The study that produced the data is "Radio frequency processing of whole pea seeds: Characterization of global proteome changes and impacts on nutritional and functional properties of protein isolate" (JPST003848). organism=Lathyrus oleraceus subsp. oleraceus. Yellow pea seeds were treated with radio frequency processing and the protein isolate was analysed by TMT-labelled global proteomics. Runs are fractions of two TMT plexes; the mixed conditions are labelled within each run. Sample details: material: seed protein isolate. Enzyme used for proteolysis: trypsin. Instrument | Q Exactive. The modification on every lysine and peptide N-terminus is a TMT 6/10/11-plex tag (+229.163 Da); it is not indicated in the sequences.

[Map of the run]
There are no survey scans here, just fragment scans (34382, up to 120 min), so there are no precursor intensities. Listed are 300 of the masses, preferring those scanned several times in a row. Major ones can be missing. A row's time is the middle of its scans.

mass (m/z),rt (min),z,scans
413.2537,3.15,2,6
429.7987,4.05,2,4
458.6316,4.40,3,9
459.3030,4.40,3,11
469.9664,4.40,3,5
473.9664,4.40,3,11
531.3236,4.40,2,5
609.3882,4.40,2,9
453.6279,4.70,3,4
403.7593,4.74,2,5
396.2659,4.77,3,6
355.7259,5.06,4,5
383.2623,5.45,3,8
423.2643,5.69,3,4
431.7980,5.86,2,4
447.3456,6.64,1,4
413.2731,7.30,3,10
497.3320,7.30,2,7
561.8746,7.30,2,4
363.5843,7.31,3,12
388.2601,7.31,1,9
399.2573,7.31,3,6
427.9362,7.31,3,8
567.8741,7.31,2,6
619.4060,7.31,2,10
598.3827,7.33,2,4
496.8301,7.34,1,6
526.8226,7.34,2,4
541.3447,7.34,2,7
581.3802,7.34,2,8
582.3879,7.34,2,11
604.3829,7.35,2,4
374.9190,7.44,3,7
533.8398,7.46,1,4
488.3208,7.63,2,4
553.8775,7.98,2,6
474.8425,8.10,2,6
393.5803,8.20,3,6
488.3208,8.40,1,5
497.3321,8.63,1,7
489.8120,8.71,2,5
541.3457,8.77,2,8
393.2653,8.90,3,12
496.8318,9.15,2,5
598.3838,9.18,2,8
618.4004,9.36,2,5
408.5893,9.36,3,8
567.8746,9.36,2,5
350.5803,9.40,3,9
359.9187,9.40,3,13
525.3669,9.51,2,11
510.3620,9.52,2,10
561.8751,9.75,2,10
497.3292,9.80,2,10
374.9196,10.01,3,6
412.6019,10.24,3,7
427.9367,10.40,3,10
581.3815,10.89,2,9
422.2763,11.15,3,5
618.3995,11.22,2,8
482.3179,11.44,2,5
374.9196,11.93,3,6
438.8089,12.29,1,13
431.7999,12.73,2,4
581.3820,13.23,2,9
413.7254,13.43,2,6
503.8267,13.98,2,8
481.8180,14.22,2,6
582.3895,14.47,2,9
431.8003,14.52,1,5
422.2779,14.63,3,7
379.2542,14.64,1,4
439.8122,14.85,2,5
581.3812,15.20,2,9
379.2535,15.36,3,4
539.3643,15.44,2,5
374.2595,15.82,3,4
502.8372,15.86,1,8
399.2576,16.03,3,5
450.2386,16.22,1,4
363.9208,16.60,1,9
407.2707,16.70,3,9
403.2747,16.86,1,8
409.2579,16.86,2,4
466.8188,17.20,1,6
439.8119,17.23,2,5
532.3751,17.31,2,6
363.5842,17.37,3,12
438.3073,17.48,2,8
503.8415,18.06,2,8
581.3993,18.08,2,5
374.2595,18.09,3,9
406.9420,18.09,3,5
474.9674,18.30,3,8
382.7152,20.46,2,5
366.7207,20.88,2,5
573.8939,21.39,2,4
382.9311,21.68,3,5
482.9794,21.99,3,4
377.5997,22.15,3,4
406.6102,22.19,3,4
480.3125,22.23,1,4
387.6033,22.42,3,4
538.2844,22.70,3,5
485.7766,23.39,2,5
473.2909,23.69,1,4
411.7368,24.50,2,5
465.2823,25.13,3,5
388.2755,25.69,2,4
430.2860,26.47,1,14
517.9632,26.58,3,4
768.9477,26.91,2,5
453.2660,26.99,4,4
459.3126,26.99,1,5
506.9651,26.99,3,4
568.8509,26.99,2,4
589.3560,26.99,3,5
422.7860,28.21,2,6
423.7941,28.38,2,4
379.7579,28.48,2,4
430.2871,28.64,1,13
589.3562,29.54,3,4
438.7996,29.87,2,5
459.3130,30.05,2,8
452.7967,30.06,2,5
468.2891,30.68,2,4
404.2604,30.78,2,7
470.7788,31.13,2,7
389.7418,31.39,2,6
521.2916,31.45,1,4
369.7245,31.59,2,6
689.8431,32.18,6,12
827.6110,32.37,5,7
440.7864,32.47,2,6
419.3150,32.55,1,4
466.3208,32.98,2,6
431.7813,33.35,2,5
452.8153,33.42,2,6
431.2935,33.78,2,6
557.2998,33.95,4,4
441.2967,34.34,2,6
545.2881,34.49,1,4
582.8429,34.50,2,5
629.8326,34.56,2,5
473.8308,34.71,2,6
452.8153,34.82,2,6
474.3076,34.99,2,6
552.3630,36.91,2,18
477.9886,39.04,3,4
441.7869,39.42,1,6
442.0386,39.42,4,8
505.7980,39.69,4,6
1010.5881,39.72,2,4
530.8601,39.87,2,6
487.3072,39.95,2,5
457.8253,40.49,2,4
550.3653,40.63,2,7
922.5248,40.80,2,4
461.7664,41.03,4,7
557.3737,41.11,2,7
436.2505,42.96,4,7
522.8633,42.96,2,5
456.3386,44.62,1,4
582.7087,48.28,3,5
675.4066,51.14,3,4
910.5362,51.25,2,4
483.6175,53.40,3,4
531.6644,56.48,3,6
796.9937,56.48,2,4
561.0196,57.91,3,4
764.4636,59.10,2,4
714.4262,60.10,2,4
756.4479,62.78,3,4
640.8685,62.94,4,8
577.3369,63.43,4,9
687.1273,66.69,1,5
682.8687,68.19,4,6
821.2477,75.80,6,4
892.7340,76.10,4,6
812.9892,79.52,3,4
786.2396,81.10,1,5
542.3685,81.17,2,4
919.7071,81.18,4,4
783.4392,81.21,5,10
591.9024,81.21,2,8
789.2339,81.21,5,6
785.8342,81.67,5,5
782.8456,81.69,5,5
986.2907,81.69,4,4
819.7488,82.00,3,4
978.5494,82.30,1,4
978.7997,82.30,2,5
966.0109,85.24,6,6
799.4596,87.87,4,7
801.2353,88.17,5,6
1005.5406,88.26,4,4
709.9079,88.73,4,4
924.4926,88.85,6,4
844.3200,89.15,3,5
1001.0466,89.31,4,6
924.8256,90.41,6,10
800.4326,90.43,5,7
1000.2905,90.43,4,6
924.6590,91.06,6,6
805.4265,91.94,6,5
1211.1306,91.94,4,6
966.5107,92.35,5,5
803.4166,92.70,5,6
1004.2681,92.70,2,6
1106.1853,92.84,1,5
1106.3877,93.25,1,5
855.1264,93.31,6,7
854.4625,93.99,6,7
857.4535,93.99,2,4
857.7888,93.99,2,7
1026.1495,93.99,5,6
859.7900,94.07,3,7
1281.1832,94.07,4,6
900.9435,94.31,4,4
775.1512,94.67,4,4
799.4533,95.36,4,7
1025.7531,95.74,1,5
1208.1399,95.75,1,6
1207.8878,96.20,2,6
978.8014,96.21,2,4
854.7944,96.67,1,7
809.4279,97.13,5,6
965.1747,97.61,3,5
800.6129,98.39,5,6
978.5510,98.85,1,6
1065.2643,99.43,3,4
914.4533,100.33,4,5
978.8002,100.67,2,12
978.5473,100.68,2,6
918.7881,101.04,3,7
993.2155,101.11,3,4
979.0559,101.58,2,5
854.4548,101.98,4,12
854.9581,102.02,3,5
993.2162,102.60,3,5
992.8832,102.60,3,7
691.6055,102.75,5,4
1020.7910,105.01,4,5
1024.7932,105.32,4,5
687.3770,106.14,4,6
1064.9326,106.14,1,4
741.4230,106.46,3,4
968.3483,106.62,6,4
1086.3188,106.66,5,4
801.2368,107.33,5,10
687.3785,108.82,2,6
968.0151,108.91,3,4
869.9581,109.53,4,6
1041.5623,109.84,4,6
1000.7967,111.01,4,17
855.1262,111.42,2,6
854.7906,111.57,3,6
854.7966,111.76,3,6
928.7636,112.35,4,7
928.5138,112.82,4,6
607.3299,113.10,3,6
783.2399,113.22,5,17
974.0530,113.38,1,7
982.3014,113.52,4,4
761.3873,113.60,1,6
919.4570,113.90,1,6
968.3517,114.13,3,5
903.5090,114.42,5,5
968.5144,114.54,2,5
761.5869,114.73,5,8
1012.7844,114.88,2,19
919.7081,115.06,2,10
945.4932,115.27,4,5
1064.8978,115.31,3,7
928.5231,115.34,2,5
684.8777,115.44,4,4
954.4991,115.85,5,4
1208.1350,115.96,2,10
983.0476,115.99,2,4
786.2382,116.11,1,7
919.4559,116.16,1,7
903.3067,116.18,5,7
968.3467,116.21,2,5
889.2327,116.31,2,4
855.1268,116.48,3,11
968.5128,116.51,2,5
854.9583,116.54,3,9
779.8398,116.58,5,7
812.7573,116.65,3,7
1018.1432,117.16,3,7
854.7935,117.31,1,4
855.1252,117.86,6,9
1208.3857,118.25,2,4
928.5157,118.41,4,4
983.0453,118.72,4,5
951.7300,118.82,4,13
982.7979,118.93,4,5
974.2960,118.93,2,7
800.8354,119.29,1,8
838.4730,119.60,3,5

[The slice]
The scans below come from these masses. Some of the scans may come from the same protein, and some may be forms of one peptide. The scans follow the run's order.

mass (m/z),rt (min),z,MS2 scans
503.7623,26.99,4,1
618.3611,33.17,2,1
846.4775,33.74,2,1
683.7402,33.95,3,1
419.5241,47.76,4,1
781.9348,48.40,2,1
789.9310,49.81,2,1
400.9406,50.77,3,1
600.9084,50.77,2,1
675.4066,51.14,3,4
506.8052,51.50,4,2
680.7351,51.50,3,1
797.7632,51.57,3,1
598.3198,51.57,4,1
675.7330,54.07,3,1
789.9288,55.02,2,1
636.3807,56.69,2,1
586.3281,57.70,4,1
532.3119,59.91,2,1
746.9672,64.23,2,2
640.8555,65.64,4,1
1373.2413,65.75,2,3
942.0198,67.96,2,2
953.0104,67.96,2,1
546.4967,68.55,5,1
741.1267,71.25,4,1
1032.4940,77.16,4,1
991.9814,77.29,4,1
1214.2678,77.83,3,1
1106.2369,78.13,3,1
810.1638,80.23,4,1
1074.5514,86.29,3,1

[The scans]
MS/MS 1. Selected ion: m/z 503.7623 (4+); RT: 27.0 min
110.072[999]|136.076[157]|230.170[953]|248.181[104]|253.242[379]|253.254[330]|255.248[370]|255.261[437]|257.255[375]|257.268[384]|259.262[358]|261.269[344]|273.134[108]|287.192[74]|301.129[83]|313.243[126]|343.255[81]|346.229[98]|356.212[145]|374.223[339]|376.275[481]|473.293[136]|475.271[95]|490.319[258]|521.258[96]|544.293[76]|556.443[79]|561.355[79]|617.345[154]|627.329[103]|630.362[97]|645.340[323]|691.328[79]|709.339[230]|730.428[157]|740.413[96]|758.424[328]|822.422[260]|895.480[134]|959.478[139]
Fragment annotation:
m/z 376.275: y1 +K
m/z 490.319: y2 +N
m/z 561.355: y3 +A
m/z 287.192: b1 +G
m/z 374.223: b2 +S
m/z 521.258: b3 +M(ox)
m/z 709.339: b5 +ST
m/z 822.422: b6 +I
m/z 959.478: b7 +H
m/z 473.293: y2-NH3
m/z 356.212: b2-H2O
m/z 544.293: b4-CH4SO
m/z 645.340: b5-CH4SO
m/z 691.328: b5-H2O
m/z 758.424: b6-CH4SO
m/z 895.480: b7-CH4SO
m/z 346.229: a2
m/z 273.134: internal HY-CO
m/z 301.129: internal HY
m/z 110.072: imm. H
m/z 136.076: imm. Y
m/z 230.170: tag ion
Rank 1: GSM(ox)STIHYNTNANK
Estimated probability: 99%
Close rivals: none in contention
Source protein: p54 protein (p54, O49927)

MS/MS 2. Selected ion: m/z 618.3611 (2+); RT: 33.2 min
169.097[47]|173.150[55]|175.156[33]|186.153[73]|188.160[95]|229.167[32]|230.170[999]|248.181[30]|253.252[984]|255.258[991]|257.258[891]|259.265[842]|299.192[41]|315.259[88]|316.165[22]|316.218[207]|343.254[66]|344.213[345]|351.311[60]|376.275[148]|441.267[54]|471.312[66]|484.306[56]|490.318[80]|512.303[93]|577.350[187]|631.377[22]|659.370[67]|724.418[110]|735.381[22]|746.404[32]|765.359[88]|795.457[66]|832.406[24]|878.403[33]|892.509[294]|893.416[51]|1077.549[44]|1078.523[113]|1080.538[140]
Fragment annotation:
m/z 376.275: y1 +K
m/z 490.318: y2 +N
m/z 577.350: y3 +S
m/z 724.418: y4 +F
m/z 795.457: y5 +A
m/z 892.509: y6 +P
m/z 344.213: b1 +N
m/z 441.267: b2 +P
m/z 512.303: b3 +A
m/z 659.370: b4 +F
m/z 746.404: b5 +S
m/z 316.218: a1
m/z 484.306: a3
m/z 631.377: a4
m/z 316.165: internal PAF
m/z 230.170: tag ion
Rank 1: NPAFSNK
Estimated probability: 99%
Close rivals: none in contention
Source protein: p54 protein (p54, O49927)

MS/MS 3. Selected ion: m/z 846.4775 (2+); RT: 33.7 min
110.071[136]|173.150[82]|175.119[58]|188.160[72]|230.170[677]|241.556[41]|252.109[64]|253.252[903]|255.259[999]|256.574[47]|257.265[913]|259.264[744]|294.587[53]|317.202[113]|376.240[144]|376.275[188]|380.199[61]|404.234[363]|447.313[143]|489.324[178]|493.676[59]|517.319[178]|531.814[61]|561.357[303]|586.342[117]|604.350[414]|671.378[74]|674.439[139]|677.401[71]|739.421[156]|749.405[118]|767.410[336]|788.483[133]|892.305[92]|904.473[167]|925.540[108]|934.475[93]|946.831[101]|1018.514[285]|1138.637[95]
Fragment annotation:
m/z 376.275: y1 +K
m/z 447.313: y2 +A
m/z 561.357: y3 +N
m/z 674.439: y4 +I
m/z 788.483: y5 +N
m/z 925.540: y6 +H
m/z 317.202: b1 +S
m/z 404.234: b2 +S
m/z 517.319: b3 +I
m/z 604.350: b4 +S
m/z 767.410: b5 +Y
m/z 904.473: b6 +H
m/z 1018.514: b7 +N
m/z 586.342: b4-H2O
m/z 749.405: b5-H2O
m/z 376.240: a2
m/z 489.324: a3
m/z 739.421: a5
m/z 110.071: imm. H
m/z 230.170: tag ion
Rank 1: SSISYHNINAK
Estimated probability: 99%
Close rivals: none in contention
Source protein: p54 protein (p54, O49927)

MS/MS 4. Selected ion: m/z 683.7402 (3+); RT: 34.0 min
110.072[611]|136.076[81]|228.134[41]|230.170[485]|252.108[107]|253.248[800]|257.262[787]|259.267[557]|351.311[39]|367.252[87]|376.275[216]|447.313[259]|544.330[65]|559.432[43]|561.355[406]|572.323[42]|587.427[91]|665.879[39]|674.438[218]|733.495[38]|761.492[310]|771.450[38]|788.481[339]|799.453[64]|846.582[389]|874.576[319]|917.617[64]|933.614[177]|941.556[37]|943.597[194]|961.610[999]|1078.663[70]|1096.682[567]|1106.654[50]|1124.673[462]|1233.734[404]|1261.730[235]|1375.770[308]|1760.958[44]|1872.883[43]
Relative to scan 3, the neutral mass is about 357.26 Da heavier. Recurring here: that scan's y1, y2, y3, y4 and y5. Shifted by that mass: that scan's b2 to 761.492 (b3 here), b3 to 874.576 (b4 here), b4 to 961.610 (b5 here), b5 to 1124.673 (b6 here), b6 to 1261.730 (b7 here).
Fragment annotation:
m/z 376.275: y1 +K
m/z 447.313: y2 +A
m/z 561.355: y3 +N
m/z 674.438: y4 +I
m/z 788.481: y5 +N
m/z 587.427: b1 +K
m/z 761.492: b3 +SS
m/z 874.576: b4 +I
m/z 961.610: b5 +S
m/z 1124.673: b6 +Y
m/z 1261.730: b7 +H
m/z 1375.770: b8 +N
m/z 544.330: y3-NH3
m/z 771.450: y5-NH3
m/z 943.597: b5-H2O
m/z 1106.654: b6-H2O
m/z 559.432: a1
m/z 733.495: a3
m/z 846.582: a4
m/z 933.614: a5
m/z 1096.682: a6
m/z 1233.734: a7
m/z 228.134: internal NI
m/z 252.108: internal HN
m/z 110.072: imm. H
m/z 136.076: imm. Y
m/z 230.170: tag ion
Rank 1: KSSISYHNINAK
Estimated probability: 99%
Close rivals: none in contention
Source protein: p54 protein (p54, O49927)

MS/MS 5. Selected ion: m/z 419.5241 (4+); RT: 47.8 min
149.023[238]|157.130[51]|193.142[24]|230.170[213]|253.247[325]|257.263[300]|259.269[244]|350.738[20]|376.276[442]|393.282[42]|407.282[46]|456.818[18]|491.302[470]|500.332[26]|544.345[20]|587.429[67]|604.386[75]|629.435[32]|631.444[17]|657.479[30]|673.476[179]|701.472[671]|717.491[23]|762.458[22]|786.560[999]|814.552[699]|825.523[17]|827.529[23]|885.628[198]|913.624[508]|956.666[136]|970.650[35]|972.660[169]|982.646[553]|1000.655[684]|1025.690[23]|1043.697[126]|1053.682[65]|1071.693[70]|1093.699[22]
Fragment annotation:
m/z 376.276: y1 +K
m/z 491.302: y2 +D
m/z 604.386: y3 +L
m/z 762.458: y5 +SA
m/z 587.429: b1 +K
m/z 701.472: b2 +N
m/z 814.552: b3 +I
m/z 913.624: b4 +V
m/z 1000.655: b5 +S
m/z 1071.693: b6 +A
m/z 982.646: b5-H2O
m/z 1053.682: b6-H2O
m/z 673.476: a2
m/z 786.560: a3
m/z 885.628: a4
m/z 972.660: a5
m/z 1043.697: a6
m/z 230.170: tag ion
Rank 1: KNIVSALDK
Estimated probability: 99%
Close rivals: none in contention
Source protein: p54 protein (p54, O49927)

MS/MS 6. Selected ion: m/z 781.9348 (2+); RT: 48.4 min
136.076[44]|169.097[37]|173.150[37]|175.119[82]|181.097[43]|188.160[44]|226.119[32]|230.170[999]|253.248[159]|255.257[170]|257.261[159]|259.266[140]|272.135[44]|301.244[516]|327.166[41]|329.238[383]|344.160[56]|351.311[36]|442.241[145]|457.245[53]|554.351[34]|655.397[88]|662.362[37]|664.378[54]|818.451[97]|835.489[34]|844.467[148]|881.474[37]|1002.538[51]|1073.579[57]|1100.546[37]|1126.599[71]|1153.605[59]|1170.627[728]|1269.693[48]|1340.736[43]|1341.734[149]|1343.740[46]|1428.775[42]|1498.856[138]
Fragment annotation:
m/z 175.119: y1 +R
m/z 664.378: y5
m/z 329.238: b1 +V
m/z 554.351: b4 +PAG
m/z 655.397: b5 +T
m/z 272.135: y2-NH3
m/z 844.467: y7-CH4SO
m/z 1002.538: y9-CH4SO
m/z 1073.579: y10-CH4SO
m/z 1170.627: y11-CH4SO
m/z 835.489: b7-CH4SO
m/z 881.474: b7-H2O
m/z 301.244: a1
m/z 226.119: internal PAG
m/z 327.166: internal PAGT
m/z 136.076: imm. Y
m/z 230.170: tag ion
Rank 1: VPAGTPM(ox)YLVNR
Estimated probability: 90%
Close rivals: none in contention
Source protein: p54 protein (p54, O49927)

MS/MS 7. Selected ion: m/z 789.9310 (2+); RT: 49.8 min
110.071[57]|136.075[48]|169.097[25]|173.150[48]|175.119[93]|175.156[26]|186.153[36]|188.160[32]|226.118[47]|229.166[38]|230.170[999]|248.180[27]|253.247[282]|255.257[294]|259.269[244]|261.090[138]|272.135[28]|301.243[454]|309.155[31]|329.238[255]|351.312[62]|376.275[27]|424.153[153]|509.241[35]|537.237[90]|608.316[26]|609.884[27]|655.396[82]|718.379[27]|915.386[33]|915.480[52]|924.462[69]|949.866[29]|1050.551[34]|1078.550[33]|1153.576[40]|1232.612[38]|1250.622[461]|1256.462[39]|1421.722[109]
Against scan 6, this peptide measures about 15.99 Da heavier. Shared peaks include scan 6's b1, b5 and y1.
Fragment annotation:
m/z 175.119: y1 +R
m/z 924.462: y7
m/z 1153.576: y10 +AGT
m/z 1250.622: y11 +P
m/z 329.238: b1 +V
m/z 655.396: b5
m/z 915.480: b7 +P(ox)M(ox)
m/z 1078.550: b8 +Y
m/z 272.135: y2-NH3
m/z 1232.612: y11-H2O
m/z 301.243: a1
m/z 1050.551: a8
m/z 226.118: internal PAG
m/z 424.153: internal P(ox)M(ox)Y
m/z 537.237: internal P(ox)M(ox)YL
m/z 136.075: imm. Y
m/z 230.170: tag ion
Rank 1: VPAGTP(ox)M(ox)YLVNR
Estimated probability: 90%
Close rivals: none in contention
Source protein: p54 protein (p54, O49927)

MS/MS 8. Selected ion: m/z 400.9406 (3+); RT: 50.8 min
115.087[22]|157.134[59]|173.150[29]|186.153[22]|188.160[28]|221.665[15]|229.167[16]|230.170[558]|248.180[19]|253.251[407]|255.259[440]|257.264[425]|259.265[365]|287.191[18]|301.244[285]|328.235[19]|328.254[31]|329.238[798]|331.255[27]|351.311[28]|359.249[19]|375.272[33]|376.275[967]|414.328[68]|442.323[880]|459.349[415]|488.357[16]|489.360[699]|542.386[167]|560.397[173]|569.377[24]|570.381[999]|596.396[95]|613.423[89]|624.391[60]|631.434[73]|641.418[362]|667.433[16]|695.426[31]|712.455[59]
Fragment annotation:
m/z 376.275: y1 +K
m/z 489.360: y2 +L
m/z 560.397: y3 +A
m/z 631.434: y4 +A
m/z 329.238: b1 +V
m/z 442.323: b2 +L
m/z 570.381: b3 +Q
m/z 641.418: b4 +A
m/z 712.455: b5 +A
m/z 359.249: y1-NH3
m/z 613.423: y4-H2O
m/z 624.391: b4-NH3
m/z 695.426: b5-NH3
m/z 301.244: a1
m/z 414.328: a2
m/z 542.386: a3
m/z 230.170: tag ion
Rank 1: VLQAALK
Estimated probability: 99%
Close rivals: none in contention
Source protein: p54 protein (p54, O49927)

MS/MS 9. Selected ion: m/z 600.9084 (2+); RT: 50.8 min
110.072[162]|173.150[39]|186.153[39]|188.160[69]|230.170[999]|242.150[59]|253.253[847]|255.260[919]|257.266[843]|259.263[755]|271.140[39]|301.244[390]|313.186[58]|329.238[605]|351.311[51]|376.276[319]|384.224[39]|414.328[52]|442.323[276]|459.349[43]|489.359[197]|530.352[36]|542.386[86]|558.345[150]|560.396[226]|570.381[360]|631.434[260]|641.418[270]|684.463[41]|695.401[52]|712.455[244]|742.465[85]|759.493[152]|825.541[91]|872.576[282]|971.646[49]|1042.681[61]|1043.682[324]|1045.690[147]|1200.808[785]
The same neutral mass as scan 8, in a different charge state and at about the same time. Shared peaks include scan 8's b2, b3, b4, b5, y1, y2, y3 and y4.
Fragment annotation:
m/z 376.276: y1 +K
m/z 489.359: y2 +L
m/z 560.396: y3 +A
m/z 631.434: y4 +A
m/z 759.493: y5 +Q
m/z 872.576: y6 +L
m/z 329.238: b1 +V
m/z 442.323: b2 +L
m/z 570.381: b3 +Q
m/z 641.418: b4 +A
m/z 712.455: b5 +A
m/z 825.541: b6 +L
m/z 742.465: y5-NH3
m/z 301.244: a1
m/z 414.328: a2
m/z 542.386: a3
m/z 684.463: a5
m/z 1200.808: parent
m/z 271.140: internal QAA
m/z 313.186: internal LQA
m/z 384.224: internal LQAA
m/z 230.170: tag ion
Rank 1: VLQAALK
Estimated probability: 99%
Close rivals: none in contention
Source protein: p54 protein (p54, O49927)

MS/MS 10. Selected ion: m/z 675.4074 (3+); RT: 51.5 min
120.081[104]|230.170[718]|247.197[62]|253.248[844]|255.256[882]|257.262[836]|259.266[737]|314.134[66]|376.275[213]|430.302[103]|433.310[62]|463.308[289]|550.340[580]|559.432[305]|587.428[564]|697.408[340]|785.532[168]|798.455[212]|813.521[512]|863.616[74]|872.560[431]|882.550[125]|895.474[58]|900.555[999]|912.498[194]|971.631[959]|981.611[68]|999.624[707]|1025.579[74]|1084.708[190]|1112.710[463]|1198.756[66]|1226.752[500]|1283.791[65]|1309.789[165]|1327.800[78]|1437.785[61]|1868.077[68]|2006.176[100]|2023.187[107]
Fragment annotation:
m/z 376.275: y1 +K
m/z 463.308: y2 +S
m/z 550.340: y3 +S
m/z 697.408: y4 +F
m/z 798.455: y5 +T
m/z 912.498: y6 +N
m/z 1025.579: y7 +L
m/z 1437.785: y11
m/z 587.428: b1 +K
m/z 813.521: b3 +PE
m/z 900.555: b4 +S
m/z 999.624: b5 +V
m/z 1112.710: b6 +L
m/z 1226.752: b7 +N
m/z 1327.800: b8 +T
m/z 895.474: y6-NH3
m/z 882.550: b4-H2O
m/z 981.611: b5-H2O
m/z 1309.789: b8-H2O
m/z 559.432: a1
m/z 785.532: a3
m/z 872.560: a4
m/z 971.631: a5
m/z 1084.708: a6
m/z 1198.756: a7
m/z 314.134: internal PES
m/z 120.081: imm. F
m/z 230.170: tag ion
Rank 1: KPESVLNTFSSK
Estimated probability: 99%
Close rivals: none in contention
Source protein: p54 protein (p54, O49927)

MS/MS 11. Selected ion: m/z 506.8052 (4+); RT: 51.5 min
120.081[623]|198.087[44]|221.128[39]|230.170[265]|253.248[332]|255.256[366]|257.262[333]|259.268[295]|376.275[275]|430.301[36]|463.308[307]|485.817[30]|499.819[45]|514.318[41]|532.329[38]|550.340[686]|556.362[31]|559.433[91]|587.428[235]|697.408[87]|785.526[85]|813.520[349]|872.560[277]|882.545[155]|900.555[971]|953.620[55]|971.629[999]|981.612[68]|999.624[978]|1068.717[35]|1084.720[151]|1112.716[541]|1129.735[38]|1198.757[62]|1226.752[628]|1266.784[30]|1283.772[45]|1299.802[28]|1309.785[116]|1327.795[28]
The same neutral mass as scan 10, in a different charge state and at about the same time. Shared peaks include scan 10's b5, b6, b7, b8, y1, y2, y3 and y4.
Fragment annotation:
m/z 376.275: y1 +K
m/z 463.308: y2 +S
m/z 550.340: y3 +S
m/z 697.408: y4 +F
m/z 587.428: b1 +K
m/z 813.520: b3 +PE
m/z 900.555: b4 +S
m/z 999.624: b5 +V
m/z 1112.716: b6 +L
m/z 1226.752: b7 +N
m/z 1327.795: b8 +T
m/z 532.329: y3-H2O
m/z 882.545: b4-H2O
m/z 981.612: b5-H2O
m/z 1309.785: b8-H2O
m/z 559.433: a1
m/z 785.526: a3
m/z 872.560: a4
m/z 971.629: a5
m/z 1084.720: a6
m/z 1198.757: a7
m/z 1299.802: a8
m/z 120.081: imm. F
m/z 230.170: tag ion
Rank 1: KPESVLNTFSSK
Estimated probability: 99%
Close rivals: none in contention
Source protein: p54 protein (p54, O49927)

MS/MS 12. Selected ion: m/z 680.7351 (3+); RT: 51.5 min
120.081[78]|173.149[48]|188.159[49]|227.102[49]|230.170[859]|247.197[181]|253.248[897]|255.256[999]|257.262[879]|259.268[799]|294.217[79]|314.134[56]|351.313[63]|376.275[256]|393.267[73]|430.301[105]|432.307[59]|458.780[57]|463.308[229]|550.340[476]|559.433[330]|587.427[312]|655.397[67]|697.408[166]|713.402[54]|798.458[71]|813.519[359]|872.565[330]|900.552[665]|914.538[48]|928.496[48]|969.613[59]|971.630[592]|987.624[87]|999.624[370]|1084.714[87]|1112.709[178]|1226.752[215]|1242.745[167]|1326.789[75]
Fragment annotation: none made
Rank 1: unidentified

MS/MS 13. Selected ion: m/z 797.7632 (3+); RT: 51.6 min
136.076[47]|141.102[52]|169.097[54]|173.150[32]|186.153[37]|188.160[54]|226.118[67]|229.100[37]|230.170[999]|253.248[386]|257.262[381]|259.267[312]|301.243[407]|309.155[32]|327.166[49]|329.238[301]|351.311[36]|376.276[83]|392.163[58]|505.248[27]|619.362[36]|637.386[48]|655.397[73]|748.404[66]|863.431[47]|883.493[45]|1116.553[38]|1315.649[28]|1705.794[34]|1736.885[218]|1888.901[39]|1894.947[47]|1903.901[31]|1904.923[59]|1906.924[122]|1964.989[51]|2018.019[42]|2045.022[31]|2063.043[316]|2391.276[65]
Compared with scan 7, the neutral mass is about 812.42 Da heavier. Recurring here: scan 7's b1 and b5. Moved by the same mass: that scan's y7 to 1736.885 (y12 here), y11 to 2063.043 (y16 here).
Fragment annotation:
m/z 376.276: y1 +K
m/z 619.362: y3 +NE
m/z 748.404: y4 +E
m/z 863.431: y5 +D
m/z 1736.885: y12
m/z 1894.947: y14 +GT
m/z 2063.043: y16 +PA
m/z 329.238: b1 +V
m/z 655.397: b5
m/z 883.493: b7 +PM
m/z 1116.553: y7-NH3
m/z 2045.022: y16-H2O
m/z 637.386: b5-H2O
m/z 301.243: a1
m/z 2391.276: parent
m/z 226.118: internal PAG
m/z 327.166: internal PAGT
m/z 392.163: internal PMY
m/z 505.248: internal PMYL
m/z 136.076: imm. Y
m/z 230.170: tag ion
Rank 1: VPAGTPMYLVNRDENEK
Estimated probability: 99%
Close rivals: none in contention
Source protein: p54 protein (p54, O49927)

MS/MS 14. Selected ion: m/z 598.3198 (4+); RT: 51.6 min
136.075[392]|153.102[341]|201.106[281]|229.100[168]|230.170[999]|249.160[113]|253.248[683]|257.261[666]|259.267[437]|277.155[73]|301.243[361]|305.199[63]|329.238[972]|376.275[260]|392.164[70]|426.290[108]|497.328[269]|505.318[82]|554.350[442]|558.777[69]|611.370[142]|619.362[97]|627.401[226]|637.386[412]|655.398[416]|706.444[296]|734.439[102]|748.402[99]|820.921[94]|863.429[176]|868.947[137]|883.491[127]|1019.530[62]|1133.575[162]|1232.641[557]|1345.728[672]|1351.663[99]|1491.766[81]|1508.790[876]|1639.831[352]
Fragment annotation: none made
Rank 1: unassigned

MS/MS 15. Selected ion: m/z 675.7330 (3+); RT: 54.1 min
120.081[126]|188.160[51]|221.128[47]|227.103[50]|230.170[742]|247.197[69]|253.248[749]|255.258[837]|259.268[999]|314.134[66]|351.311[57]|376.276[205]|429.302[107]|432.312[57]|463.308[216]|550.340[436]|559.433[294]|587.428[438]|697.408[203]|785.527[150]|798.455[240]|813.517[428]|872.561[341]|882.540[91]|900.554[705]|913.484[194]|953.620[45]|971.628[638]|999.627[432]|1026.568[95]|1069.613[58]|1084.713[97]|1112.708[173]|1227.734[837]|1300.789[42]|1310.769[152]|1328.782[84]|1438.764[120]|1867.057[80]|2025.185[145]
Relative to scan 10, this peptide measures about 0.98 Da heavier. The peaks in common include that scan's b4, b5, b6, y1, y2, y3, y4 and y5. Moved by the same mass: that scan's b7 to 1227.734, b8 to 1328.782, y6 to 913.484, y7 to 1026.568, y11 to 1438.764.
Fragment annotation:
m/z 376.276: y1 +K
m/z 463.308: y2 +S
m/z 550.340: y3 +S
m/z 697.408: y4 +F
m/z 798.455: y5 +T
m/z 913.484: y6 +N(deam)
m/z 1026.568: y7 +L
m/z 1438.764: y11
m/z 587.428: b1 +K
m/z 813.517: b3 +PE
m/z 900.554: b4 +S
m/z 999.627: b5 +V
m/z 1112.708: b6 +L
m/z 1227.734: b7 +N(deam)
m/z 1328.782: b8 +T
m/z 882.540: b4-H2O
m/z 1310.769: b8-H2O
m/z 559.433: a1
m/z 785.527: a3
m/z 872.561: a4
m/z 971.628: a5
m/z 1084.713: a6
m/z 1300.789: a8
m/z 2025.185: parent
m/z 227.103: internal PE
m/z 314.134: internal PES
m/z 120.081: imm. F
m/z 230.170: tag ion
Rank 1: KPESVLN(deam)TFSSK
Estimated probability: 99%
Close rivals: none in contention
Source protein: p54 protein (p54, O49927)

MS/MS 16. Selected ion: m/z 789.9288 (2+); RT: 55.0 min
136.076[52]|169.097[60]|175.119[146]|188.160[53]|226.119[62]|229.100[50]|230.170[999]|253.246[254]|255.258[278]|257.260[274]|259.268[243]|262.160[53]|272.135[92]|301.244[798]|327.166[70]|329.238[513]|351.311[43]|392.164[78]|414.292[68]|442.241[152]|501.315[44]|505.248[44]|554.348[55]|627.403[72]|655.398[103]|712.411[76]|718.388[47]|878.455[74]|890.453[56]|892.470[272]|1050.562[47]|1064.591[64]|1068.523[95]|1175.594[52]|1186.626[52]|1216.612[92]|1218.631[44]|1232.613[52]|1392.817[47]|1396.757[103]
Fragment annotation:
m/z 175.119: y1 +R
m/z 501.315: y4 +LVN
m/z 329.238: b1 +V
m/z 554.348: b4 +PAG
m/z 655.398: b5 +T
m/z 272.135: y2-NH3
m/z 1232.613: y11-H2O
m/z 301.244: a1
m/z 627.403: a5
m/z 226.119: internal PAG
m/z 327.166: internal PAGT
m/z 136.076: imm. Y
m/z 230.170: tag ion
Rank 1: VPAGTPM(diox)YLVNR
Estimated probability: 35%
Close rivals: none in contention
Source protein: p54 protein (p54, O49927), if the peptide is right

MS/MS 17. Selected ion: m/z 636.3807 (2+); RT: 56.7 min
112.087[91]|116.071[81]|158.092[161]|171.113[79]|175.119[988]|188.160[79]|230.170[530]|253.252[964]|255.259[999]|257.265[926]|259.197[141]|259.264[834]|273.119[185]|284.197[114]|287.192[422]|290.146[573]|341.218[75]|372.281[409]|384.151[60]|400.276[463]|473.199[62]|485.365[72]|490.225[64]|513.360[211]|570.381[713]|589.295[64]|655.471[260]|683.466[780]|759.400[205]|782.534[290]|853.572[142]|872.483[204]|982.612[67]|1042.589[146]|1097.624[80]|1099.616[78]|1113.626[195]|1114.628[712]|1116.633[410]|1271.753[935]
Fragment annotation:
m/z 175.119: y1 +R
m/z 290.146: y2 +D
m/z 490.225: y4 +AE
m/z 589.295: y5 +V
m/z 759.400: y7 +GL
m/z 872.483: y8 +I
m/z 287.192: b1 +G
m/z 400.276: b2 +I
m/z 513.360: b3 +I
m/z 570.381: b4 +G
m/z 683.466: b5 +L
m/z 782.534: b6 +V
m/z 853.572: b7 +A
m/z 982.612: b8 +E
m/z 158.092: y1-NH3
m/z 273.119: y2-NH3
m/z 473.199: y4-NH3
m/z 259.197: a1
m/z 372.281: a2
m/z 485.365: a3
m/z 655.471: a5
m/z 1271.753: parent
m/z 171.113: internal IG
m/z 284.197: internal IIG
m/z 341.218: internal GLVA
m/z 112.087: imm. R-NH3
m/z 230.170: tag ion
Rank 1: GIIGLVAEDR
Estimated probability: 99%
Close rivals: none in contention
Source protein: p54 protein (p54, O49927)

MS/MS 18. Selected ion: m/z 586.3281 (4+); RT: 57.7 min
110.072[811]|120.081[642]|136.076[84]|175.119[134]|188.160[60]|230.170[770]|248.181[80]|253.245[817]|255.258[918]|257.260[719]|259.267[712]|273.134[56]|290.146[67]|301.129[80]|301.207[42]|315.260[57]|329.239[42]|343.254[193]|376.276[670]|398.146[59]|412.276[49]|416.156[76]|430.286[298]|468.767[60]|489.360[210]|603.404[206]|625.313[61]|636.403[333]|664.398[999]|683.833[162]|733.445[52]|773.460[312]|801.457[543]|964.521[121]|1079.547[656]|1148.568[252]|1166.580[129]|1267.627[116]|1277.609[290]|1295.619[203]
Fragment annotation:
m/z 376.276: y1 +K
m/z 489.360: y2 +I
m/z 603.404: y3 +N
m/z 343.254: b1 +L
m/z 430.286: b2 +S
m/z 664.398: b4 +PH
m/z 801.457: b5 +H
m/z 964.521: b6 +Y
m/z 1079.547: b7 +D
m/z 1166.580: b8 +S
m/z 1295.619: b9 +E
m/z 683.833: b10++ +A
m/z 733.445: y4-NH3
m/z 412.276: b2-H2O
m/z 1148.568: b8-H2O
m/z 1277.609: b9-H2O
m/z 315.260: a1
m/z 636.403: a4
m/z 773.460: a5
m/z 1267.627: a9
m/z 273.134: internal HY-CO
m/z 301.129: internal HY
m/z 416.156: internal HYD
m/z 110.072: imm. H
m/z 120.081: imm. F
m/z 136.076: imm. Y
m/z 230.170: tag ion
Rank 1: LSPHHYDSEAILFNIK
Estimated probability: 99%
Close rivals: none in contention
Source protein: p54 protein (p54, O49927)

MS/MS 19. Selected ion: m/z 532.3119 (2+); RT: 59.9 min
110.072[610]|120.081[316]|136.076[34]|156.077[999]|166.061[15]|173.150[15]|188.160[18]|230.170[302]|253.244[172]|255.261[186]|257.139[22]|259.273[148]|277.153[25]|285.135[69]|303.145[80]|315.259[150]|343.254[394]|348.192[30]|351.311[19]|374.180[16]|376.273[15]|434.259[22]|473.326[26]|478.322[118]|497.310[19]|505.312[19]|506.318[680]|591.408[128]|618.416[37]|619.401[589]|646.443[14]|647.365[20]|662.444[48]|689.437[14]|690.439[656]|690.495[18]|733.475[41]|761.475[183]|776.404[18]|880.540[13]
Fragment annotation:
m/z 156.077: y1 +H
m/z 303.145: y2 +F
m/z 374.180: y3 +A
m/z 343.254: b1 +L
m/z 506.318: b2 +Y
m/z 619.401: b3 +I
m/z 690.439: b4 +A
m/z 761.475: b5 +A
m/z 285.135: y2-H2O
m/z 315.259: a1
m/z 478.322: a2
m/z 591.408: a3
m/z 662.444: a4
m/z 277.153: internal YI
m/z 348.192: internal YIA
m/z 110.072: imm. H
m/z 120.081: imm. F
m/z 136.076: imm. Y
m/z 230.170: tag ion
Rank 1: LYIAAFH
Estimated probability: 98%
Close rivals: none in contention
Source protein: p54 protein (p54, O49927)

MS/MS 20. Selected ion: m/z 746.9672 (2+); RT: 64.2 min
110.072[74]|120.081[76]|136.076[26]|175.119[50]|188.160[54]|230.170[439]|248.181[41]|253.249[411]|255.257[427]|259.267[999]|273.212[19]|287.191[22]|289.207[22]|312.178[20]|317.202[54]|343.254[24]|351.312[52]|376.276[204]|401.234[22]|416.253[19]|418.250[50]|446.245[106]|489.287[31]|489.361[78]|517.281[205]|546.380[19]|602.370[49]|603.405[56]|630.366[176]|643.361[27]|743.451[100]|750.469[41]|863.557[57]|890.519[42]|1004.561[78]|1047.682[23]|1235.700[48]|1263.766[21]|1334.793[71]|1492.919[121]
Compared with scan 18, the neutral mass is about 849.36 Da lighter. Recurring here: scan 18's y1, y2 and y3. Shifted by that mass: that scan's b9 to 446.245 (b2 here).
Fragment annotation:
m/z 376.276: y1 +K
m/z 489.361: y2 +I
m/z 603.405: y3 +N
m/z 750.469: y4 +F
m/z 863.557: y5 +L
m/z 1047.682: y7 +AI
m/z 317.202: b1 +S
m/z 446.245: b2 +E
m/z 517.281: b3 +A
m/z 630.366: b4 +I
m/z 743.451: b5 +L
m/z 890.519: b6 +F
m/z 1004.561: b7 +N
m/z 289.207: a1
m/z 418.250: a2
m/z 489.287: a3
m/z 602.370: a4
m/z 1492.919: parent
m/z 120.081: imm. F
m/z 230.170: tag ion
Rank 1: SEAILFNIK
Estimated probability: 90%
Close rivals: none in contention
Source protein: p54 protein (p54, O49927)

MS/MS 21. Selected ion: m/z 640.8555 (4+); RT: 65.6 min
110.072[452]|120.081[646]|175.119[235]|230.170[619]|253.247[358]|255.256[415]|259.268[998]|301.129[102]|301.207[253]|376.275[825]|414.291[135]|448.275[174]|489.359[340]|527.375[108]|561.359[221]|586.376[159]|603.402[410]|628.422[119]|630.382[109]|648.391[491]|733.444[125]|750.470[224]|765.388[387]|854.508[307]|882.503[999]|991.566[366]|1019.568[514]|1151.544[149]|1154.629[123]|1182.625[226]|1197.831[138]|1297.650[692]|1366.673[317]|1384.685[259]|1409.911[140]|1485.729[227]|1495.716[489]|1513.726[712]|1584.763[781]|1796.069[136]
Relative to scan 18, the neutral mass is about 218.11 Da heavier. Shared peaks include scan 18's y1, y2 and y3. Shifted by that mass: that scan's b1 to 561.359 (b3 here), b2 to 648.391 (b4 here), b4 to 882.503 (b6 here), b5 to 1019.568 (b7 here), b6 to 1182.625 (b8 here).
Fragment annotation:
m/z 376.275: y1 +K
m/z 489.359: y2 +I
m/z 603.402: y3 +N
m/z 750.470: y4 +F
m/z 301.207: b1 +A
m/z 448.275: b2 +F
m/z 561.359: b3 +L
m/z 648.391: b4 +S
m/z 882.503: b6 +PH
m/z 1019.568: b7 +H
m/z 1182.625: b8 +Y
m/z 1297.650: b9 +D
m/z 1384.685: b10 +S
m/z 1513.726: b11 +E
m/z 1584.763: b12 +A
m/z 586.376: y3-NH3
m/z 733.444: y4-NH3
m/z 630.382: b4-H2O
m/z 1366.673: b10-H2O
m/z 1495.716: b11-H2O
m/z 854.508: a6
m/z 991.566: a7
m/z 1154.629: a8
m/z 1485.729: a11
m/z 301.129: internal HY
m/z 110.072: imm. H
m/z 120.081: imm. F
m/z 230.170: tag ion
Rank 1: AFLSPHHYDSEAILFNIK
Estimated probability: 99%
Close rivals: none in contention
Source protein: p54 protein (p54, O49927)

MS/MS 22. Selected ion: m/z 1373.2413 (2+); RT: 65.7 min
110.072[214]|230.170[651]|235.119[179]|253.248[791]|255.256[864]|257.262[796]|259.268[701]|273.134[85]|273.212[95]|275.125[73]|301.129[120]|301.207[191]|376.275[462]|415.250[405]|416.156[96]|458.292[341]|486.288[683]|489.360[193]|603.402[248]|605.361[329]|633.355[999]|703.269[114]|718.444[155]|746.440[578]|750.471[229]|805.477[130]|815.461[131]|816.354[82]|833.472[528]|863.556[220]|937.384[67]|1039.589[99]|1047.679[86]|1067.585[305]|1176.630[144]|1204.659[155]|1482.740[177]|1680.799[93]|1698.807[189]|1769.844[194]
Compared with scan 21, the neutral mass is about 185.08 Da heavier. Recurring here: that scan's b1, y1, y2, y3 and y4. Shifted by that mass: that scan's b2 to 633.355 (b4 here), b3 to 746.440 (b5 here), b4 to 833.472 (b6 here), b6 to 1067.585 (b8 here), b9 to 1482.740 (b11 here).
Fragment annotation:
m/z 376.275: y1 +K
m/z 489.360: y2 +I
m/z 603.402: y3 +N
m/z 750.471: y4 +F
m/z 863.556: y5 +L
m/z 1047.679: y7 +AI
m/z 301.207: b1 +A
m/z 415.250: b2 +N
m/z 486.288: b3 +A
m/z 633.355: b4 +F
m/z 746.440: b5 +L
m/z 833.472: b6 +S
m/z 1067.585: b8 +PH
m/z 1482.740: b11 +HYD
m/z 1698.807: b13 +SE
m/z 1769.844: b14 +A
m/z 815.461: b6-H2O
m/z 1680.799: b13-H2O
m/z 273.212: a1
m/z 458.292: a3
m/z 605.361: a4
m/z 718.444: a5
m/z 805.477: a6
m/z 1039.589: a8
m/z 235.119: internal PH
m/z 273.134: internal HY-CO
m/z 275.125: internal HH
m/z 301.129: internal HY
m/z 416.156: internal HYD
m/z 110.072: imm. H
m/z 230.170: tag ion
Rank 1: ANAFLSPHHYDSEAILFNIK
Estimated probability: 99%
Close rivals: none in contention
Source protein: p54 protein (p54, O49927)

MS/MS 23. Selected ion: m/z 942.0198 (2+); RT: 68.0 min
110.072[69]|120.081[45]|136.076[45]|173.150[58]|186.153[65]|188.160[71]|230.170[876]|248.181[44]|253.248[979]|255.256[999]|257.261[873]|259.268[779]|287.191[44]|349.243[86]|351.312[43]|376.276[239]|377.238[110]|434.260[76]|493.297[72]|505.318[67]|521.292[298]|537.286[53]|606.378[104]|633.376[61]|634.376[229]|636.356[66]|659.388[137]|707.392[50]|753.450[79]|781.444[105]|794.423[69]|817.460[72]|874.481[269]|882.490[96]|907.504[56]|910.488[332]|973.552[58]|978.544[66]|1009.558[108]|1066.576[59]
Fragment annotation:
m/z 376.276: y1 +K
m/z 505.318: y2 +E
m/z 633.376: y3 +Q
m/z 817.460: y5 +PS
m/z 874.481: y6 +G
m/z 973.552: y7 +V
m/z 377.238: b1 +F
m/z 434.260: b2 +G
m/z 521.292: b3 +S
m/z 634.376: b4 +L
m/z 781.444: b5 +F
m/z 910.488: b6 +E
m/z 1009.558: b7 +V
m/z 1066.576: b8 +G
m/z 349.243: a1
m/z 493.297: a3
m/z 606.378: a4
m/z 753.450: a5
m/z 882.490: a6
m/z 120.081: imm. F
m/z 230.170: tag ion
Rank 1: FGSLFEVGPSQEK
Estimated probability: 99%
Close rivals: none in contention
Source protein: p54 protein (p54, O49927)

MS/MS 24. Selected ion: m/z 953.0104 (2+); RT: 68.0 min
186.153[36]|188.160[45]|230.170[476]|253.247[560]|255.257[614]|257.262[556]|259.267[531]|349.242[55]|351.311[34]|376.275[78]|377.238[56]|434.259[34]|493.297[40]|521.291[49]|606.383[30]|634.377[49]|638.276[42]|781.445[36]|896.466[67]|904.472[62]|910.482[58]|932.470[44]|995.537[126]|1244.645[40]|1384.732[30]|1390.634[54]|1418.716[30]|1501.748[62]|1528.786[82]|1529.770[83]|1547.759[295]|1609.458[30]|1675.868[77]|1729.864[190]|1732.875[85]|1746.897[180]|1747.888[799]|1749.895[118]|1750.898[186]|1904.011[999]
Fragment annotation:
m/z 376.275: y1 +K
m/z 896.466: y6
m/z 995.537: y7 +V
m/z 1384.732: y10 +LFE
m/z 1528.786: y12 +GS
m/z 377.238: b1 +F
m/z 434.259: b2 +G
m/z 521.291: b3 +S
m/z 634.377: b4 +L
m/z 781.445: b5 +F
m/z 910.482: b6 +E
m/z 349.242: a1
m/z 493.297: a3
m/z 606.383: a4
m/z 230.170: tag ion
Rank 1: FGSLFEVGPSQEK and a sodium ion in place of a proton (+21.982 Da), position not fixed by the fragments
Estimated probability: 40%
Close rivals: none in contention
Source protein: p54 protein (p54, O49927), if the peptide is right

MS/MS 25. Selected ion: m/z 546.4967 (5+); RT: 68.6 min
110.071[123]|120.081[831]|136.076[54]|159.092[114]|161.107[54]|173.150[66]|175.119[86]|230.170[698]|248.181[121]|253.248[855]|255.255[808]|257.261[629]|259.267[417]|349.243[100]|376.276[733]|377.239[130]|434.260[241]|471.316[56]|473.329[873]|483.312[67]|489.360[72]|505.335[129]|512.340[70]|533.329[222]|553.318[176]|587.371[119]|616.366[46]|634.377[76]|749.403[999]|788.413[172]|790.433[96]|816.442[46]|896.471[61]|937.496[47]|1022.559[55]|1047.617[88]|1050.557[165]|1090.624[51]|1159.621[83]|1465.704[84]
Fragment annotation:
m/z 376.276: y1 +K
m/z 489.360: y2 +I
m/z 816.442: b6
m/z 1050.557: b8 +PH
m/z 1465.704: b11 +HYD
m/z 896.471: b7-NH3
m/z 1022.559: a8
m/z 110.071: imm. H
m/z 120.081: imm. F
m/z 136.076: imm. Y
m/z 230.170: tag ion
Rank 1: AN(-nh3)AFLSPHHYDSEAILFNIK
Estimated probability: 35%
Close rivals: none in contention
Source protein: p54 protein (p54, O49927), if the peptide is right

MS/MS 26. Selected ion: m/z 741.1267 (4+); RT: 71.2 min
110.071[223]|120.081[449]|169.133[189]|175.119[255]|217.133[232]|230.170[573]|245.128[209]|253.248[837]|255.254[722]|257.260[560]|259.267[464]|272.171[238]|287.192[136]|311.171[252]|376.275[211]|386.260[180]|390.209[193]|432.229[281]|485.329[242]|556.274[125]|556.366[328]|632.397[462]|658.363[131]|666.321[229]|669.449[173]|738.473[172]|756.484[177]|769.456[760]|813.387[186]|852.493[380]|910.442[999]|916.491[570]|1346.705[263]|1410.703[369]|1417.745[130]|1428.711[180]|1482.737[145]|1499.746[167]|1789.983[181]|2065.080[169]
Fragment annotation:
m/z 175.119: y1 +R
m/z 390.209: y4 +SAG
m/z 666.321: y6 +FE
m/z 813.387: y7 +F
m/z 910.442: y8 +P
m/z 485.329: b3 +IAA
m/z 632.397: b4 +F
m/z 769.456: b5 +H
m/z 916.491: b6 +M(ox)
m/z 1428.711: b12
m/z 1499.746: b13 +A
m/z 852.493: b6-CH4SO
m/z 1410.703: b12-H2O
m/z 217.133: internal PF-CO
m/z 245.128: internal PF
m/z 311.171: internal PVN
m/z 110.071: imm. H
m/z 120.081: imm. F
m/z 230.170: tag ion
Rank 1: IAAFHM(ox)PPSSGSAPVNLEPFFESAGR
Estimated probability: 90%
Close rivals: none in contention
Source protein: p54 protein (p54, O49927)

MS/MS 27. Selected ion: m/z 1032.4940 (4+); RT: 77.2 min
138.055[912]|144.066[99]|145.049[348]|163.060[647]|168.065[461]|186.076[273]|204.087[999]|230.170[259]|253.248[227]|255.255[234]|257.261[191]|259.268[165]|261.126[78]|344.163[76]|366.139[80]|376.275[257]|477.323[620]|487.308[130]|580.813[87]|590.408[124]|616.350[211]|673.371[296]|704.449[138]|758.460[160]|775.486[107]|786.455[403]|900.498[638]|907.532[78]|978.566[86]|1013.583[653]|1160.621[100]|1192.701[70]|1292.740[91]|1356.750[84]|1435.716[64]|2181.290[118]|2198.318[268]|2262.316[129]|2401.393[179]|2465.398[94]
Fragment annotation:
m/z 376.275: y1 +K
m/z 477.323: y2 +T
m/z 590.408: y3 +I
m/z 704.449: y4 +N
m/z 775.486: y5 +A
m/z 487.308: b3 +SGL
m/z 616.350: b4 +E
m/z 673.371: b5 +G
m/z 786.455: b6 +L
m/z 900.498: b7 +N
m/z 1013.583: b8 +L
m/z 1160.621: b9 +M(ox)
m/z 758.460: y5-NH3
m/z 1356.750: b11-H2O
m/z 138.055: HexNAc fragment oxonium
m/z 144.066: HexNAc fragment oxonium
m/z 168.065: HexNAc-2H2O oxonium
m/z 186.076: HexNAc-H2O oxonium
m/z 204.087: HexNAc oxonium
m/z 366.139: HexHexNAc oxonium
m/z 2262.316: Y0
m/z 2465.398: Y1
m/z 261.126: internal LM(ox)
m/z 230.170: tag ion
Rank 1: SGLEGLNLM(ox)LTLAN(HexNAc2Hex9)ITK
Estimated probability: 90%
Close rivals: none in contention
Source protein: p54 protein (p54, O49927)

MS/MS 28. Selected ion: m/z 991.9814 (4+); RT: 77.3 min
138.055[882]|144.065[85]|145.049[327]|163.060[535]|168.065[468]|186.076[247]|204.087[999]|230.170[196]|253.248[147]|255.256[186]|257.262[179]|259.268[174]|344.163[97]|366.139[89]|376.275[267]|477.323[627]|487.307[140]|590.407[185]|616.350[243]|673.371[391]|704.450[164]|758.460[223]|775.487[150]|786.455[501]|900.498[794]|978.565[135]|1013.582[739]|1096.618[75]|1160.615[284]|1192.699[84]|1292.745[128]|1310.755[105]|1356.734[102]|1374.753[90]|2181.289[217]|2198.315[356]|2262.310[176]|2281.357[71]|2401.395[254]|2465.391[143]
Fragment annotation:
m/z 376.275: y1 +K
m/z 477.323: y2 +T
m/z 590.407: y3 +I
m/z 704.450: y4 +N
m/z 775.487: y5 +A
m/z 487.307: b3 +SGL
m/z 616.350: b4 +E
m/z 673.371: b5 +G
m/z 786.455: b6 +L
m/z 900.498: b7 +N
m/z 1013.582: b8 +L
m/z 1160.615: b9 +M(ox)
m/z 1374.753: b11 +LT
m/z 758.460: y5-NH3
m/z 1096.618: b9-CH4SO
m/z 1310.755: b11-CH4SO
m/z 1356.734: b11-H2O
m/z 138.055: HexNAc fragment oxonium
m/z 144.065: HexNAc fragment oxonium
m/z 168.065: HexNAc-2H2O oxonium
m/z 186.076: HexNAc-H2O oxonium
m/z 204.087: HexNAc oxonium
m/z 366.139: HexHexNAc oxonium
m/z 2262.310: Y0
m/z 2465.391: Y1
m/z 230.170: tag ion
Rank 1: SGLEGLNLM(ox)LTLAN(HexNAc2Hex8)ITK
Estimated probability: 90%
Close rivals: none in contention
Source protein: p54 protein (p54, O49927)

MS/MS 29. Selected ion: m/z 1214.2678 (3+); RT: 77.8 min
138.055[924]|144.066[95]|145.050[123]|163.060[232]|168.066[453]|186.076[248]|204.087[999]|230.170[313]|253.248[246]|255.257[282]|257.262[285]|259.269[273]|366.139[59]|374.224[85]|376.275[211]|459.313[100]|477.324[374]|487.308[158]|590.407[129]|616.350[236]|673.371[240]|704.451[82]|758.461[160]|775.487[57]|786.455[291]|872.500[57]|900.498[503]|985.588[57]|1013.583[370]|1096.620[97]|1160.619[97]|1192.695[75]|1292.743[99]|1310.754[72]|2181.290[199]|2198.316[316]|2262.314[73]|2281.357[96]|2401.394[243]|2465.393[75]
Fragment annotation:
m/z 376.275: y1 +K
m/z 477.324: y2 +T
m/z 590.407: y3 +I
m/z 704.451: y4 +N
m/z 775.487: y5 +A
m/z 374.224: b2 +SG
m/z 487.308: b3 +L
m/z 616.350: b4 +E
m/z 673.371: b5 +G
m/z 786.455: b6 +L
m/z 900.498: b7 +N
m/z 1013.583: b8 +L
m/z 1160.619: b9 +M(ox)
m/z 758.461: y5-NH3
m/z 1096.620: b9-CH4SO
m/z 1310.754: b11-CH4SO
m/z 459.313: a3
m/z 872.500: a7
m/z 985.588: a8
m/z 138.055: HexNAc fragment oxonium
m/z 144.066: HexNAc fragment oxonium
m/z 168.066: HexNAc-2H2O oxonium
m/z 186.076: HexNAc-H2O oxonium
m/z 204.087: HexNAc oxonium
m/z 366.139: HexHexNAc oxonium
m/z 2262.314: Y0
m/z 2465.393: Y1
m/z 230.170: tag ion
Rank 1: SGLEGLNLM(ox)LTLAN(HexNAc2Hex6)ITK
Estimated probability: 90%
Close rivals: none in contention
Source protein: p54 protein (p54, O49927)

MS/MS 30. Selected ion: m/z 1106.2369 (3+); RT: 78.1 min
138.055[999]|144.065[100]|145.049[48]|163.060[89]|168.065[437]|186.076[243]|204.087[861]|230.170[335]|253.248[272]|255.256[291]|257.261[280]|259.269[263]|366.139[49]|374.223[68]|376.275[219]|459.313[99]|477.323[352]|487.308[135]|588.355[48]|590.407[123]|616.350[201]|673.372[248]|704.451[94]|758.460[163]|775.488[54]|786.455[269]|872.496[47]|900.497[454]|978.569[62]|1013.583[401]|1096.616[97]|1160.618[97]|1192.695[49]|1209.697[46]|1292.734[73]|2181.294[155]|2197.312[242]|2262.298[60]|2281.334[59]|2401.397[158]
Fragment annotation: none made
Rank 1: no reliable match

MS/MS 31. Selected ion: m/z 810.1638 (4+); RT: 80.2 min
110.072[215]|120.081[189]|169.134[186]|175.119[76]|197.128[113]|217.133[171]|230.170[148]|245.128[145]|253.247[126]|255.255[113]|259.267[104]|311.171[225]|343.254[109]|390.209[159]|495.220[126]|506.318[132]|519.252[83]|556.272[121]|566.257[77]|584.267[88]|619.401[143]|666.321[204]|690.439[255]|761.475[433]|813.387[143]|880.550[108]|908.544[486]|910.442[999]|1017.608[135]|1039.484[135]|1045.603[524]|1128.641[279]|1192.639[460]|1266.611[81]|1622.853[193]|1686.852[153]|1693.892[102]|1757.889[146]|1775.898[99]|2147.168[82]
Compared with scan 26, this peptide measures about 276.15 Da heavier. The peaks in common include scan 26's y1, y4, y6, y7 and y8. Shifted by that mass: that scan's b3 to 761.475 (b5 here), b4 to 908.544 (b6 here), b5 to 1045.603 (b7 here), b6 to 1192.639 (b8 here), b13 to 1775.898 (b15 here).
Fragment annotation:
m/z 175.119: y1 +R
m/z 390.209: y4 +SAG
m/z 519.252: y5 +E
m/z 666.321: y6 +F
m/z 813.387: y7 +F
m/z 910.442: y8 +P
m/z 1039.484: y9 +E
m/z 1266.611: y11 +NL
m/z 343.254: b1 +L
m/z 506.318: b2 +Y
m/z 619.401: b3 +I
m/z 690.439: b4 +A
m/z 761.475: b5 +A
m/z 908.544: b6 +F
m/z 1045.603: b7 +H
m/z 1192.639: b8 +M(ox)
m/z 1775.898: b15
m/z 1128.641: b8-CH4SO
m/z 1686.852: b14-H2O
m/z 1757.889: b15-H2O
m/z 880.550: a6
m/z 1017.608: a7
m/z 169.134: internal PV-CO
m/z 197.128: internal PV
m/z 217.133: internal PF-CO
m/z 245.128: internal PF
m/z 311.171: internal PVN
m/z 110.072: imm. H
m/z 120.081: imm. F
m/z 230.170: tag ion
Rank 1: LYIAAFHM(ox)PPSSGSAPVNLEPFFESAGR
Estimated probability: 99%
Close rivals: none in contention
Source protein: p54 protein (p54, O49927)

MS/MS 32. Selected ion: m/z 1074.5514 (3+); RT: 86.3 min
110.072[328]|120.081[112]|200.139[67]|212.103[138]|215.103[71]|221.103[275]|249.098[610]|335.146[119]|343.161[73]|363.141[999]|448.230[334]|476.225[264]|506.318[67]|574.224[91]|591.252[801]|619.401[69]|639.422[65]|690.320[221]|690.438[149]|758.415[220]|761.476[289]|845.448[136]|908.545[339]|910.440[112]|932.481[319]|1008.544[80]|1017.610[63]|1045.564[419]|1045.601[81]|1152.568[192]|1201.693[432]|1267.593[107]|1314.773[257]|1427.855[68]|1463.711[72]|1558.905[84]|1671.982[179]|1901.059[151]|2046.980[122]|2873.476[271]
Relative to scan 31, this peptide measures about 15.99 Da lighter. Recurring here: that scan's b2, b3, b4, b5, b6, b7 and y8.
Fragment annotation:
m/z 910.440: y8
m/z 1152.568: y10 +LE
m/z 506.318: b2 +LY
m/z 619.401: b3 +I
m/z 690.438: b4 +A
m/z 761.476: b5 +A
m/z 908.545: b6 +F
m/z 1045.601: b7 +H
m/z 1017.610: a7
m/z 110.072: imm. H
m/z 120.081: imm. F
Rank 1: LYIAAFHMPPSSGSAPVNLEPFFESAGR
Estimated probability: 90%
Close rivals: none in contention
Source protein: p54 protein (p54, O49927)

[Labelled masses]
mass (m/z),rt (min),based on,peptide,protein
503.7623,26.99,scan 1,GSM(ox)STIHYNTNANK,p54
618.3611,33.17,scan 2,NPAFSNK,p54
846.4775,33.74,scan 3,SSISYHNINAK,p54
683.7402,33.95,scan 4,KSSISYHNINAK,p54
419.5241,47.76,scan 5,KNIVSALDK,p54
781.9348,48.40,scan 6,VPAGTPM(ox)YLVNR,p54
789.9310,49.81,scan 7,VPAGTP(ox)M(ox)YLVNR,p54
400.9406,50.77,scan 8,VLQAALK,p54
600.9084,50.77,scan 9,VLQAALK,p54
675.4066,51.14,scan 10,KPESVLNTFSSK,p54
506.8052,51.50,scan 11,KPESVLNTFSSK,p54
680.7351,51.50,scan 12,unlabelled,-
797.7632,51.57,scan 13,VPAGTPMYLVNRDENEK,p54
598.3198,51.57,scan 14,unlabelled,-
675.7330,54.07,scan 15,KPESVLN(deam)TFSSK,p54
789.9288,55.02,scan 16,VPAGTPM(diox)YLVNR (only a guess),"p54, if the peptide is right"
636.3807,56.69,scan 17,GIIGLVAEDR,p54
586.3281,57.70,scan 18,LSPHHYDSEAILFNIK,p54
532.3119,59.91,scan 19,LYIAAFH,p54
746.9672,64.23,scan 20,SEAILFNIK,p54
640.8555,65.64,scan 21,AFLSPHHYDSEAILFNIK,p54
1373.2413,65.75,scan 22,ANAFLSPHHYDSEAILFNIK,p54
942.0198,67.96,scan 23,FGSLFEVGPSQEK,p54
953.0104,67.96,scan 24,"FGSLFEVGPSQEK and a sodium ion in place of a proton (+21.982 Da), position not fixed by the fragments (only a guess)","p54, if the peptide is right"
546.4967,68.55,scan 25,AN(-nh3)AFLSPHHYDSEAILFNIK (only a guess),"p54, if the peptide is right"
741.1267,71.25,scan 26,IAAFHM(ox)PPSSGSAPVNLEPFFESAGR,p54
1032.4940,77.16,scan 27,SGLEGLNLM(ox)LTLAN(HexNAc2Hex9)ITK,p54
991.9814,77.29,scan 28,SGLEGLNLM(ox)LTLAN(HexNAc2Hex8)ITK,p54
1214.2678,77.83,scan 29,SGLEGLNLM(ox)LTLAN(HexNAc2Hex6)ITK,p54
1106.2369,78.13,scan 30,unlabelled,-
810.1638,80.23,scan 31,LYIAAFHM(ox)PPSSGSAPVNLEPFFESAGR,p54
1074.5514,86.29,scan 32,LYIAAFHMPPSSGSAPVNLEPFFESAGR,p54

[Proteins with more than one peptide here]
- Scans 1, 2, 3, 4, 5, 6, 7, 8, 9, 10, 11, 13, 15, 17, 18, 19, 20, 21, 22, 23, 26, 27, 28, 29, 31 and 32: 19 peptides of p54 protein (p54, O49927). These scans cover residues 137-156, 159-168, 182-245, 297-347, 376-387 and 433-441 of its 483 residues. Scans 16, 24 and 25 may belong here too.